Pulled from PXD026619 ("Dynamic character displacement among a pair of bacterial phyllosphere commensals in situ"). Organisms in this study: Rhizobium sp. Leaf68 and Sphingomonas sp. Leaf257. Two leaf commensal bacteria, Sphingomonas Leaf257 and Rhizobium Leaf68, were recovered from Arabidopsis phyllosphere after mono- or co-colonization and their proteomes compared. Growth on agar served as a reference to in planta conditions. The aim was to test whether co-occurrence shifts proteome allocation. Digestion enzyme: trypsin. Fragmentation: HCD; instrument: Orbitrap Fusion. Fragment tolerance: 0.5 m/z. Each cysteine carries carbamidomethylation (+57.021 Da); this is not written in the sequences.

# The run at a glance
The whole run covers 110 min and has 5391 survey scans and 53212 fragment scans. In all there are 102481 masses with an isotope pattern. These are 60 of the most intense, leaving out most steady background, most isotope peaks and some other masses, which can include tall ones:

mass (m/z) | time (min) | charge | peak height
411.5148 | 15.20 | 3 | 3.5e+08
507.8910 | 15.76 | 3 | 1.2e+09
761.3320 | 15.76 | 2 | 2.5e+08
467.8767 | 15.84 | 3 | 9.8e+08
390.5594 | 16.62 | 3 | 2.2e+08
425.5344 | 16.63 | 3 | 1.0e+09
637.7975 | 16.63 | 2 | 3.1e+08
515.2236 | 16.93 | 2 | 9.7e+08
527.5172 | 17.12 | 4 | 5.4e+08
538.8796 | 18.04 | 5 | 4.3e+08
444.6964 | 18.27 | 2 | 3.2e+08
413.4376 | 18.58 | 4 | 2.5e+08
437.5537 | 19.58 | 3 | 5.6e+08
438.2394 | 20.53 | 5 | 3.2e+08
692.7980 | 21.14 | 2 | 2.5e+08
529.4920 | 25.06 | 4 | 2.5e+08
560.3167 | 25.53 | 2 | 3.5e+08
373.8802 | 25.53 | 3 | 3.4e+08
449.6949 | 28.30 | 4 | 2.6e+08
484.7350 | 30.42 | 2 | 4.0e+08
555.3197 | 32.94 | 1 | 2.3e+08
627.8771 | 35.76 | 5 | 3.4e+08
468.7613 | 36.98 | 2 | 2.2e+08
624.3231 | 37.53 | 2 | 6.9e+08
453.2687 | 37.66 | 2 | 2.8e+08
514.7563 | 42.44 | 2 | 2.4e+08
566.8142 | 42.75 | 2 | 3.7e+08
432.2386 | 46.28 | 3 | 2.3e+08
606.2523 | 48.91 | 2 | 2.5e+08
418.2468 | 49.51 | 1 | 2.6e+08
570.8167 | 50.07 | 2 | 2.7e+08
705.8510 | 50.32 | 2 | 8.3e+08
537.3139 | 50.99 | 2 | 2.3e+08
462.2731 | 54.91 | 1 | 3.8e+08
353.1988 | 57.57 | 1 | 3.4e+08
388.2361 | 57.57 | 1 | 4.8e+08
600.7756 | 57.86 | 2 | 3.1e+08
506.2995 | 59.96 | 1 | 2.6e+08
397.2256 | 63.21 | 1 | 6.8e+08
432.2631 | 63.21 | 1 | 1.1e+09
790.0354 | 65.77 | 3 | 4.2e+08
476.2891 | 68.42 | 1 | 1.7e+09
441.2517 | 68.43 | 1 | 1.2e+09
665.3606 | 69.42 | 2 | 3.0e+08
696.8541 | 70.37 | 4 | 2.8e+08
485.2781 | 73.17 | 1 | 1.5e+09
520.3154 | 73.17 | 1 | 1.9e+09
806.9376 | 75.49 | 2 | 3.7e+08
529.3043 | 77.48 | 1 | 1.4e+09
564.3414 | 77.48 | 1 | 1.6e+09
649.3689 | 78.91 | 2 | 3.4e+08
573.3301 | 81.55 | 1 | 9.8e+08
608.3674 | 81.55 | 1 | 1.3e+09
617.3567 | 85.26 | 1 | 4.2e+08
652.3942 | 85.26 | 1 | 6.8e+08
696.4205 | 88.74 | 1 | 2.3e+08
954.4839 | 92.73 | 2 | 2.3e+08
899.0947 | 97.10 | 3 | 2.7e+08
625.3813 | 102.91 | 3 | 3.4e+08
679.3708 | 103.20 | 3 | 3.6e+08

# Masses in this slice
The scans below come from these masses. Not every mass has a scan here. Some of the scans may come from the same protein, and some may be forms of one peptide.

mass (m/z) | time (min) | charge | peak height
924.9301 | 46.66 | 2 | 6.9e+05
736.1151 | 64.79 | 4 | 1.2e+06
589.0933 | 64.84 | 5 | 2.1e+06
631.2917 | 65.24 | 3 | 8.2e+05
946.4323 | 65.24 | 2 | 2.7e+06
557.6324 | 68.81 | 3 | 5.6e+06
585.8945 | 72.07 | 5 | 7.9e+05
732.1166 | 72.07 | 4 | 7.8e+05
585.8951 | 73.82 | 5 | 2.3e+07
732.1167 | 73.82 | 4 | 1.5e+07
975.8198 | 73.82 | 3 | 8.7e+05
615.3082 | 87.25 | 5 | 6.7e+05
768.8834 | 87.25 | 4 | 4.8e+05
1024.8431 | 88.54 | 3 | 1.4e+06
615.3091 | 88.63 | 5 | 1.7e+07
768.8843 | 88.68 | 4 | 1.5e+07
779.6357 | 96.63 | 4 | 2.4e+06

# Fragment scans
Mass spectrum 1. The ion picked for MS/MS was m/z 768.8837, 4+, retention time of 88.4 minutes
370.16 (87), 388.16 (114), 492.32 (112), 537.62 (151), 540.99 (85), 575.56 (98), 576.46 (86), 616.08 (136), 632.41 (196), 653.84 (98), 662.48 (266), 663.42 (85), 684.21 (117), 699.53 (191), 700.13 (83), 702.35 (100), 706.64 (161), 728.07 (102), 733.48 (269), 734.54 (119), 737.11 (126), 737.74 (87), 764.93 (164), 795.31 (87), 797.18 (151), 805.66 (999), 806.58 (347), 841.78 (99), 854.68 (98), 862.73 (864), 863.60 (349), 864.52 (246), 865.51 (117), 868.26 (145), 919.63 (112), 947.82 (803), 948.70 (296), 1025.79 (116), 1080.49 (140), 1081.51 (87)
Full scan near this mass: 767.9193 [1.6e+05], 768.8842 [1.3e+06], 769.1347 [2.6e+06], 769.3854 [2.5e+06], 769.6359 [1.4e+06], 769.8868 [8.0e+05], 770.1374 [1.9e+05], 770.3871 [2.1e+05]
Ions assigned:
  492.32 y4
  662.48 y6 +GL
  733.48 y7 +A
  864.52 y8 +M
  700.13 y12(2+)
  805.66 y14(2+) +PN
  537.62 y14(3+)
  862.73 y15(2+) +N
  947.82 y17(2+) +GI
  1025.79 y19(2+) +GV
  841.78 y23(3+)
  388.16 b3 +YSH
  795.31 b6 +YDE
  1080.49 b9 +LDG
  540.99 b9(2+)
  370.16 b3-18
  663.42 y6 13C
  734.54 y7 13C
  865.51 y8 13C
  1081.51 b9 13C
Best candidate: YSHYDELDGVGINPNRHQLMAGLGLRF [0.99]
From: a variant or close relative of Porin family protein (HKX05_00435, A0ABX1UCB0, Sphingomonas sanguinis)

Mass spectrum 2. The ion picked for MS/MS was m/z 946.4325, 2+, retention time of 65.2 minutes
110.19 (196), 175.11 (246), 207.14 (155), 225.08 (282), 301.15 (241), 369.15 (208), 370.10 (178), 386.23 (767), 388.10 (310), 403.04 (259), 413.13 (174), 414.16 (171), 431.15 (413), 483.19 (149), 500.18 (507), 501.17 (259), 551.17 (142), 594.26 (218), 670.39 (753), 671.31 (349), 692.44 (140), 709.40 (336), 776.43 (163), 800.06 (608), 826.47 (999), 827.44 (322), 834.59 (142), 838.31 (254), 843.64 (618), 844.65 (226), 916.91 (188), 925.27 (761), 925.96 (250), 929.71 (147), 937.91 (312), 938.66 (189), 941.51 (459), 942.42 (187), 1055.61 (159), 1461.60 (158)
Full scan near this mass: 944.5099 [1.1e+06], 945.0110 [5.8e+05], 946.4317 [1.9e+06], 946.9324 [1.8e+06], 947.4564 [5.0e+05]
Ions assigned:
  175.11 y1 +R
  386.23 y3 +PN
  500.18 y4 +N
  670.39 y6 +GI
  826.47 y8 +GV
  941.51 y9 +D
  1461.60 y13
  800.06 y14(2+) +H
  843.64 y15(2+) +S
  207.14 b1 +(+43.01)-Y
  431.15 b3 +SH
  594.26 b4 +Y
  709.40 b5 +D
  838.31 b6 +E
  369.15 y3-17
  483.19 y4-17
  834.59 y15-18(2+)
  413.13 b3-18
  403.04 a3
  937.91 precursor-18(2+)
  110.19 imm. H
  671.31 y6 13C
  827.44 y8 13C
  942.42 y9 13C
Best candidate: (+43.01)-YSHYDELDGVGINPNR [0.85]
From: a variant or close relative of Porin family protein (HKX05_00435, A0ABX1UCB0, Sphingomonas sanguinis)

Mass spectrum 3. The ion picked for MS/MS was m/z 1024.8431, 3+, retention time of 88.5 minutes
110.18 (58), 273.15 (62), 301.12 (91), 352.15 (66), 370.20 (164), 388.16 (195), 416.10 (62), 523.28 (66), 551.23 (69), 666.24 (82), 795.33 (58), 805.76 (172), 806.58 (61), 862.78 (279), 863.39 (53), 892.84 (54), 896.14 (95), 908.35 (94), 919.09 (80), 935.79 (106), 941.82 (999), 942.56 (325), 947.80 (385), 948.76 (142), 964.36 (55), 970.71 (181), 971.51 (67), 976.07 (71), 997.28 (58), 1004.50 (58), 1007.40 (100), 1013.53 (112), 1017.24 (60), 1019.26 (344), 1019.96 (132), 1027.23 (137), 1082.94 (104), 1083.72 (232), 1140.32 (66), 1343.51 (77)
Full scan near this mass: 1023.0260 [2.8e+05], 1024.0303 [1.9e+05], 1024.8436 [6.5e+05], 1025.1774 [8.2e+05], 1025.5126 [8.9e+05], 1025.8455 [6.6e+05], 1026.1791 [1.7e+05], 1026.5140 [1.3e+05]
Same neutral mass as scan 1, at another charge and at about the same time. The peaks in common include scan 1's b3, b6, y14(2+), y15(2+) and y17(2+).
Ions assigned:
  805.76 y14(2+)
  862.78 y15(2+) +N
  919.09 y16(2+) +I
  947.80 y17(2+) +G
  997.28 y18(2+) +V
  1082.94 y20(2+) +DG
  1343.51 y24(2+)
  896.14 y24(3+)
  941.82 y25(3+) +H
  970.71 y26(3+) +S
  388.16 b3 +YSH
  551.23 b4 +Y
  666.24 b5 +D
  795.33 b6 +E
  908.35 b7 +L
  370.20 b3-18
  523.28 a4
  1019.26 precursor-18(3+)
  110.18 imm. H
Best candidate: YSHYDELDGVGINPNRHQLMAGLGLRF [0.90]
From: a variant or close relative of Porin family protein (HKX05_00435, A0ABX1UCB0, Sphingomonas sanguinis)

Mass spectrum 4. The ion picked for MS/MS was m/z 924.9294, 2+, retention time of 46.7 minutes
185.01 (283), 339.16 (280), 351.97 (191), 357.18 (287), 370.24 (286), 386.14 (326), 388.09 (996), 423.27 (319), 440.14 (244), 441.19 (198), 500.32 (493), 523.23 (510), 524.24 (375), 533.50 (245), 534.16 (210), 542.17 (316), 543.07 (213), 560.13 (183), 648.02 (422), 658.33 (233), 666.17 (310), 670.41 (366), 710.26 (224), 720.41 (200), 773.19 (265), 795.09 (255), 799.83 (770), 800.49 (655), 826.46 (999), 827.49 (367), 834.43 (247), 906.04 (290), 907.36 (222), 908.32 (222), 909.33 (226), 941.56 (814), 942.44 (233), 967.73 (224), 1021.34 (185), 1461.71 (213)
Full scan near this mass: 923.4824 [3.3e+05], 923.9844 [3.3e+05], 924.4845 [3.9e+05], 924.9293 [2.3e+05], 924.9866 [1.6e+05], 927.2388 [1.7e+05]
Relative to scan 2, this peptide measures about 43.01 Da lighter. Recurring here: that scan's y3, y4, y6, y8, y9, y13 and y14(2+). Shifted by that mass: scan 2's b3 to 388.09, b5 to 666.17, b6 to 795.09.
Ions assigned:
  386.14 y3 +PNR
  500.32 y4 +N
  670.41 y6 +GI
  826.46 y8 +GV
  941.56 y9 +D
  1461.71 y13
  799.83 y14(2+) +H
  388.09 b3 +YSH
  666.17 b5 +YD
  795.09 b6 +E
  908.32 b7 +L
  834.43 y15-18(2+)
  370.24 b3-18
  534.16 b4-17
  648.02 b5-18
  523.23 a4
  827.49 y8 13C
  942.44 y9 13C
Best candidate: YSHYDELDGVGINPNR [0.99]
From: a variant or close relative of Porin family protein (HKX05_00435, A0ABX1UCB0, Sphingomonas sanguinis)

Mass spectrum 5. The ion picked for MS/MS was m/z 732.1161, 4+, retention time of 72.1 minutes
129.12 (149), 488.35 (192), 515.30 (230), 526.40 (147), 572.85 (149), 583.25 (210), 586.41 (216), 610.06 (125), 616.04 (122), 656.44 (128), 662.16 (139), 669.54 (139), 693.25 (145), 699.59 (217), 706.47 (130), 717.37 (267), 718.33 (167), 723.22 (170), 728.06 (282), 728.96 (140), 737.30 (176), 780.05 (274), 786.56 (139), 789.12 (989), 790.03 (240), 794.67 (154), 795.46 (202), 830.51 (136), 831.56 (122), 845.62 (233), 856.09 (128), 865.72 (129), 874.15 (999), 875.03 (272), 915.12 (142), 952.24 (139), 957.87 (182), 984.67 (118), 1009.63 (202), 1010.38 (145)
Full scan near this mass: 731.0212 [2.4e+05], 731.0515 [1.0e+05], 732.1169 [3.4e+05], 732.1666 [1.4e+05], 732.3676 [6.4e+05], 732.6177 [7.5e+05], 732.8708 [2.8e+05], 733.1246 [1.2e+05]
Relative to scan 1, this peptide measures about 147.07 Da lighter. The peaks in common include that scan's b6. Moved by the same mass, divided by the ion's charge: scan 1's y6 to 515.30 (y5 here), y7 to 586.41 (y6 here), y8 to 717.37 (y7 here), y15(2+) to 789.12 (y14(2+) here), y17(2+) to 874.15 (y16(2+) here).
Ions assigned:
  515.30 y5
  586.41 y6 +A
  717.37 y7 +M
  830.51 y8 +L
  789.12 y14(2+)
  526.40 y14(3+)
  845.62 y15(2+) +I
  874.15 y16(2+) +G
  583.25 y16(3+)
  952.24 y18(2+) +GV
  1009.63 y19(2+) +D
  795.46 b6
  984.67 b17(2+)
  737.30 b19(3+) +QL
  699.59 b18(3+) or y7-18
Best candidate: YSHYDELDGVGINPNRHQLMAGLGLR [0.99]
From: a variant or close relative of Porin family protein (HKX05_00435, A0ABX1UCB0, Sphingomonas sanguinis)

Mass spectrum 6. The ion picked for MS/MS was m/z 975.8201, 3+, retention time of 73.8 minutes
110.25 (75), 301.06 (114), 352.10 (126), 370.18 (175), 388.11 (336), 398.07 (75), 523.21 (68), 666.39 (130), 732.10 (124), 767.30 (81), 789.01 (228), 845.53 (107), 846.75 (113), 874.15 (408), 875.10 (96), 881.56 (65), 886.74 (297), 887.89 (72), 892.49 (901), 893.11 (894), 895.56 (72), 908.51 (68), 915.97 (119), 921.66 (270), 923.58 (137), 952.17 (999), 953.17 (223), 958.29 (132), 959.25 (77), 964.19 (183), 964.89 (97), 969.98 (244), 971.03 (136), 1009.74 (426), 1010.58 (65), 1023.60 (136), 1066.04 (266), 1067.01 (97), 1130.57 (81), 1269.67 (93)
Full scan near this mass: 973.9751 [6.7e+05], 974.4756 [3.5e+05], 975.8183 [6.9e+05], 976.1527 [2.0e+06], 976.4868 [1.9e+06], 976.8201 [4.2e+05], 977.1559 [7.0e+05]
The same neutral mass as scan 5, in a different charge state, but 2 min later. Recurring here: that scan's y14(2+), y15(2+), y16(2+), y18(2+) and y19(2+).
Ions assigned:
  732.10 y13(2+)
  789.01 y14(2+) +N
  845.53 y15(2+) +I
  874.15 y16(2+) +G
  923.58 y17(2+) +V
  952.17 y18(2+) +G
  1009.74 y19(2+) +D
  1066.04 y20(2+) +L
  1130.57 y21(2+) +E
  1269.67 y23(2+) +YD
  892.49 y24(3+) +H
  921.66 y25(3+) +S
  388.11 b3 +YSH
  666.39 b5 +YD
  398.07 b6(2+) +E
  908.51 b7 +L
  1023.60 b8 +D
  915.97 b16(2+)
  370.18 b3-18
  523.21 a4
  767.30 a6
  969.98 precursor-18(3+)
  110.25 imm. H
Best candidate: YSHYDELDGVGINPNRHQLMAGLGLR [0.90]
From: a variant or close relative of Porin family protein (HKX05_00435, A0ABX1UCB0, Sphingomonas sanguinis)

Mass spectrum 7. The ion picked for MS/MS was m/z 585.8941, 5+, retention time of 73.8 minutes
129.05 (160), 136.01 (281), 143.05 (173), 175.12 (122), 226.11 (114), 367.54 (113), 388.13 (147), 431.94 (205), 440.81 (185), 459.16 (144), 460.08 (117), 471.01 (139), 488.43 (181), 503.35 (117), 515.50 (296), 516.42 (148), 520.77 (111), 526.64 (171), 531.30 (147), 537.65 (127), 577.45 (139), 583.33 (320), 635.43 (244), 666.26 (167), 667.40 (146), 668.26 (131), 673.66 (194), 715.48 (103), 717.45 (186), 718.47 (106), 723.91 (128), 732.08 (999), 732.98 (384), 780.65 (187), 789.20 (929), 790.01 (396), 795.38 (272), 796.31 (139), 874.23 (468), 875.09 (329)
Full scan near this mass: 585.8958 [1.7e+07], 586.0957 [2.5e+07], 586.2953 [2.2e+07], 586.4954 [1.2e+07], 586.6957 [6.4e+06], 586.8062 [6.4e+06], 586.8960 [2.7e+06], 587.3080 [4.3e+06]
The same neutral mass as scan 5, in a different charge state, but 2 min later. Recurring here: that scan's b6, y5, y7, y14(2+), y14(3+), y16(2+) and y16(3+).
Ions assigned:
  175.12 y1 +R
  515.50 y5
  717.45 y7 +MA
  732.08 y13(2+)
  488.43 y13(3+)
  789.20 y14(2+) +N
  526.64 y14(3+)
  874.23 y16(2+) +GI
  583.33 y16(3+)
  673.66 y19(3+) +DGV
  388.13 b3 +YSH
  666.26 b5 +YD
  795.38 b6 +E
  136.01 imm. Y
  718.47 y7 13C
  796.31 b6 13C
Best candidate: YSHYDELDGVGINPNRHQLMAGLGLR [0.90]
From: a variant or close relative of Porin family protein (HKX05_00435, A0ABX1UCB0, Sphingomonas sanguinis)

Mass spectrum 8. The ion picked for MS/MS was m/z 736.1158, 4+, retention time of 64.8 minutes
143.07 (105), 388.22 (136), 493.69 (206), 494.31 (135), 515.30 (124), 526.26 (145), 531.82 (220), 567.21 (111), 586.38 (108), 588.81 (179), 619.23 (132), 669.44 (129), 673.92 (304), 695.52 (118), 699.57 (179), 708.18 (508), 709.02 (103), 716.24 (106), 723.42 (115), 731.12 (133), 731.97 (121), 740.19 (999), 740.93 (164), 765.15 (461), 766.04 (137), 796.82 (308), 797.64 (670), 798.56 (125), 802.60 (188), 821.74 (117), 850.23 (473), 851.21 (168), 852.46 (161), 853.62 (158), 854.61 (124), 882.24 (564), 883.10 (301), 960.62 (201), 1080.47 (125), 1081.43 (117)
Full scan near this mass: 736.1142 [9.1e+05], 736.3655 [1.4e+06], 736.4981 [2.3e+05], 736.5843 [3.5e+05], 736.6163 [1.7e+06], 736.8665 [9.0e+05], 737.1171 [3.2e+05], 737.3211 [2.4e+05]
Compared with scan 6, the neutral mass is about 16.00 Da heavier. The peaks in common include that scan's b3. Shifted by that mass, divided by the ion's charge: that scan's y13(2+) to 740.19, y14(2+) to 796.82, y16(2+) to 882.24.
Ions assigned:
  515.30 y5
  586.38 y6 +A
  740.19 y13(2+)
  493.69 y13(3+)
  796.82 y14(2+) +N
  882.24 y16(2+) +GI
  852.46 y23(3+)
  388.22 b3 +YSH
  1080.47 b9
  619.23 b11(2+) +VG
  699.57 b18(3+)
  723.42 b13-18(2+)
  531.82 y14(3+) or b9-18(2+)
Best candidate: YSHYDELDGVGINPNRHQLM(+15.99)AGLGLR [0.90]
From: a variant or close relative of Porin family protein (HKX05_00435, A0ABX1UCB0, Sphingomonas sanguinis)

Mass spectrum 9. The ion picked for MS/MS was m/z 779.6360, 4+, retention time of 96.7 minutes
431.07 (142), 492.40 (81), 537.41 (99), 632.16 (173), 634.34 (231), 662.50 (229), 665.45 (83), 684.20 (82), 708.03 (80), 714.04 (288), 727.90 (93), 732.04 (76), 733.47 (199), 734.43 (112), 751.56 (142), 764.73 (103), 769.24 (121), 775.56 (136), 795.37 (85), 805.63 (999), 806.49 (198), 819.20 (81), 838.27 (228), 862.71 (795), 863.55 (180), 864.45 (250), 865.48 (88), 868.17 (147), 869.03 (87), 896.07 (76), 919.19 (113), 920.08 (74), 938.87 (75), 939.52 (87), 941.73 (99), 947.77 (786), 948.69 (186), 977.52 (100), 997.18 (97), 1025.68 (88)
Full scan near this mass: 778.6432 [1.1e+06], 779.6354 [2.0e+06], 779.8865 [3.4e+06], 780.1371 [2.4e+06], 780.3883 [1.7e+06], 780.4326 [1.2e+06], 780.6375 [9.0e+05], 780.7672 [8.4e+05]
Against scan 3, this peptide measures about 43.01 Da heavier. Shared peaks include that scan's y14(2+), y15(2+), y16(2+), y17(2+), y24(3+) and y25(3+). Shifted by that mass: that scan's b3 to 431.07, b6 to 838.27.
Ions assigned:
  492.40 y4
  662.50 y6 +GL
  733.47 y7 +A
  864.45 y8 +M
  977.52 y9 +L
  805.63 y14(2+)
  862.71 y15(2+) +N
  919.19 y16(2+) +I
  947.77 y17(2+) +G
  1025.68 y19(2+) +GV
  896.07 y24(3+)
  941.73 y25(3+) +H
  431.07 b3 +(+43.01)-YSH
  838.27 b6 +YDE
  734.43 y7 13C
  865.48 y8 13C
Best candidate: (+43.01)-YSHYDELDGVGINPNRHQLMAGLGLRF [0.85]
From: a variant or close relative of Porin family protein (HKX05_00435, A0ABX1UCB0, Sphingomonas sanguinis)

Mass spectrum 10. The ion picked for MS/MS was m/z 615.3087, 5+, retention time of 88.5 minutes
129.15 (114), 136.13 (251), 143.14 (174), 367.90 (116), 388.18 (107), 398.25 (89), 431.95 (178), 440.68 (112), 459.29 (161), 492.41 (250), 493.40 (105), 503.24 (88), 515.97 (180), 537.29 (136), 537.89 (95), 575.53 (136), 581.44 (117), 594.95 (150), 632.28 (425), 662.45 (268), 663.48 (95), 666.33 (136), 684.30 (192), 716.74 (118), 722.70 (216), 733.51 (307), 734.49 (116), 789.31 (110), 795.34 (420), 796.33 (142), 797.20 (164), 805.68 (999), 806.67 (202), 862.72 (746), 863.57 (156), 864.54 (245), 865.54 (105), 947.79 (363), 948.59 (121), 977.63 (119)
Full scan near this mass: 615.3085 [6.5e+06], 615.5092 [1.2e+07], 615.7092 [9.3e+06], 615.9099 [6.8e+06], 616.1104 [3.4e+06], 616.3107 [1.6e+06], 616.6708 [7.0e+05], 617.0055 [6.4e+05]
Same neutral mass as scan 3, at another charge and at about the same time. Recurring here: scan 3's b3, b5, b6, y14(2+), y15(2+) and y17(2+).
Ions assigned:
  492.41 y4
  662.45 y6 +GL
  733.51 y7 +A
  864.54 y8 +M
  977.63 y9 +L
  805.68 y14(2+)
  862.72 y15(2+) +N
  575.53 y15(3+)
  947.79 y17(2+) +GI
  632.28 y17(3+)
  684.30 y19(3+) +GV
  722.70 y20(3+) +D
  388.18 b3 +YSH
  666.33 b5 +YD
  795.34 b6 +E
  398.25 b6(2+)
  136.13 imm. Y
  493.40 y4 13C
  663.48 y6 13C
  734.49 y7 13C
  796.33 b6 13C
  865.54 y8 13C
Best candidate: YSHYDELDGVGINPNRHQLMAGLGLRF [0.99]
From: a variant or close relative of Porin family protein (HKX05_00435, A0ABX1UCB0, Sphingomonas sanguinis)

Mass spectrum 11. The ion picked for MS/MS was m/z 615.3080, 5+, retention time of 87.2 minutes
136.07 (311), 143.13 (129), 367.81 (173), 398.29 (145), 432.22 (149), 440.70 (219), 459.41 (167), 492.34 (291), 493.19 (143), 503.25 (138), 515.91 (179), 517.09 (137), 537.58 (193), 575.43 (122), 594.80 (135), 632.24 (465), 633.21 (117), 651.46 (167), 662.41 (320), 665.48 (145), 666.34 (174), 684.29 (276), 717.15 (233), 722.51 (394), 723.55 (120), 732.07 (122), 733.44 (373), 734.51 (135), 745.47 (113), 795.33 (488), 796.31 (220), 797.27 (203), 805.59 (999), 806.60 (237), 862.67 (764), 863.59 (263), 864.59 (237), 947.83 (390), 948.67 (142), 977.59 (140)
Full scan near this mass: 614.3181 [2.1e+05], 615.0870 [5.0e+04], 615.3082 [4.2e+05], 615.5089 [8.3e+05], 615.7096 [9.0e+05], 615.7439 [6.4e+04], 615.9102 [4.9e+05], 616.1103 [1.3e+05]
The same neutral mass as scan 1, in a different charge state. Shared peaks include that scan's b6, y4, y6, y7, y14(2+), y14(3+), y15(2+) and y17(2+).
Ions assigned:
  492.34 y4
  662.41 y6 +GL
  733.44 y7 +A
  977.59 y9 +LM
  805.59 y14(2+)
  537.58 y14(3+)
  862.67 y15(2+) +N
  575.43 y15(3+)
  947.83 y17(2+) +GI
  632.24 y17(3+)
  684.29 y19(3+) +GV
  722.51 y20(3+) +D
  666.34 b5
  795.33 b6 +E
  398.29 b6(2+)
  136.07 imm. Y
  734.51 y7 13C
  796.31 b6 13C
Best candidate: YSHYDELDGVGINPNRHQLMAGLGLRF [0.99]
From: a variant or close relative of Porin family protein (HKX05_00435, A0ABX1UCB0, Sphingomonas sanguinis)

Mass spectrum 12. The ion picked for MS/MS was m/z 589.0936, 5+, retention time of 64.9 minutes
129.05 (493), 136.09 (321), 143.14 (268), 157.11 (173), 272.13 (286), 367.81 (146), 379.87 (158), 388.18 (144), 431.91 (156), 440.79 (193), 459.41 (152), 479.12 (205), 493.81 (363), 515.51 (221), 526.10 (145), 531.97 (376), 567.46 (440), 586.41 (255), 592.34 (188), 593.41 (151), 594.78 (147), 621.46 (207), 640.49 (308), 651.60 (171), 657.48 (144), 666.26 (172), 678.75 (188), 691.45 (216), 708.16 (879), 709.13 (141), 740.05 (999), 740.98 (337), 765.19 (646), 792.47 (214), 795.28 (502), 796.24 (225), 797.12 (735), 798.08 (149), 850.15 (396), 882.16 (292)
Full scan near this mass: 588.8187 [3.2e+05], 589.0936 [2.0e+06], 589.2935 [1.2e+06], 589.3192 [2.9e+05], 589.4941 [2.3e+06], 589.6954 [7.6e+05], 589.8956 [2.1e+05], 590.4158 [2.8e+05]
The same neutral mass as scan 8, at another charge and at about the same time. Shared peaks include scan 8's b3, y5, y6, y13(2+), y13(3+), y14(2+) and y16(2+).
Ions assigned:
  515.51 y5
  586.41 y6 +A
  691.45 y12(2+)
  740.05 y13(2+) +P
  493.81 y13(3+)
  797.12 y14(2+) +N
  531.97 y14(3+)
  882.16 y16(2+) +GI
  621.46 y17(3+) +V
  640.49 y18(3+) +G
  388.18 b3 +YSH
  666.26 b5 +YD
  795.28 b6 +E
  157.11 y1-18
  136.09 imm. Y
  796.24 b6 13C
Best candidate: YSHYDELDGVGINPNRHQLM(+15.99)AGLGLR [0.99]
From: a variant or close relative of Porin family protein (HKX05_00435, A0ABX1UCB0, Sphingomonas sanguinis)

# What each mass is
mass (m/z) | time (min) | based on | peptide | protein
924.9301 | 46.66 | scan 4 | YSHYDELDGVGINPNR | a variant or close relative of Porin family protein (A0ABX1UCB0)
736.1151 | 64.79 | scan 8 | YSHYDELDGVGINPNRHQLM(+15.99)AGLGLR | a variant or close relative of Porin family protein (A0ABX1UCB0)
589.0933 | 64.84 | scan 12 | YSHYDELDGVGINPNRHQLM(+15.99)AGLGLR | a variant or close relative of Porin family protein (A0ABX1UCB0)
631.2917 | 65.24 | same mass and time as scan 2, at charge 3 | (+43.01)-YSHYDELDGVGINPNR | a variant or close relative of Porin family protein (A0ABX1UCB0)
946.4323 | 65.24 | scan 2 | (+43.01)-YSHYDELDGVGINPNR | a variant or close relative of Porin family protein (A0ABX1UCB0)
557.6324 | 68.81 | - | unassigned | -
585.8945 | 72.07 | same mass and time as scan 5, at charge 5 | YSHYDELDGVGINPNRHQLMAGLGLR | a variant or close relative of Porin family protein (A0ABX1UCB0)
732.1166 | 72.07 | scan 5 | YSHYDELDGVGINPNRHQLMAGLGLR | a variant or close relative of Porin family protein (A0ABX1UCB0)
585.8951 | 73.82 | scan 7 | YSHYDELDGVGINPNRHQLMAGLGLR | a variant or close relative of Porin family protein (A0ABX1UCB0)
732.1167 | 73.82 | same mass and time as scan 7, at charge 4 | YSHYDELDGVGINPNRHQLMAGLGLR | a variant or close relative of Porin family protein (A0ABX1UCB0)
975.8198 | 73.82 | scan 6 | YSHYDELDGVGINPNRHQLMAGLGLR | a variant or close relative of Porin family protein (A0ABX1UCB0)
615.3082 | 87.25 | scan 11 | YSHYDELDGVGINPNRHQLMAGLGLRF | a variant or close relative of Porin family protein (A0ABX1UCB0)
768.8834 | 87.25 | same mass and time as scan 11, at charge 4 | YSHYDELDGVGINPNRHQLMAGLGLRF | a variant or close relative of Porin family protein (A0ABX1UCB0)
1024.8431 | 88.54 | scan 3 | YSHYDELDGVGINPNRHQLMAGLGLRF | a variant or close relative of Porin family protein (A0ABX1UCB0)
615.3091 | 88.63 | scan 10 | YSHYDELDGVGINPNRHQLMAGLGLRF | a variant or close relative of Porin family protein (A0ABX1UCB0)
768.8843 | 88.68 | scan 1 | YSHYDELDGVGINPNRHQLMAGLGLRF | a variant or close relative of Porin family protein (A0ABX1UCB0)
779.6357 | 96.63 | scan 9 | (+43.01)-YSHYDELDGVGINPNRHQLMAGLGLRF | a variant or close relative of Porin family protein (A0ABX1UCB0)

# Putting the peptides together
- Scans 1, 2, 3, 4, 5, 6, 7, 8, 9, 10, 11 and 12: 3 peptides of Porin family protein (HKX05_00435, A0ABX1UCB0, Sphingomonas sanguinis) or of its close relatives.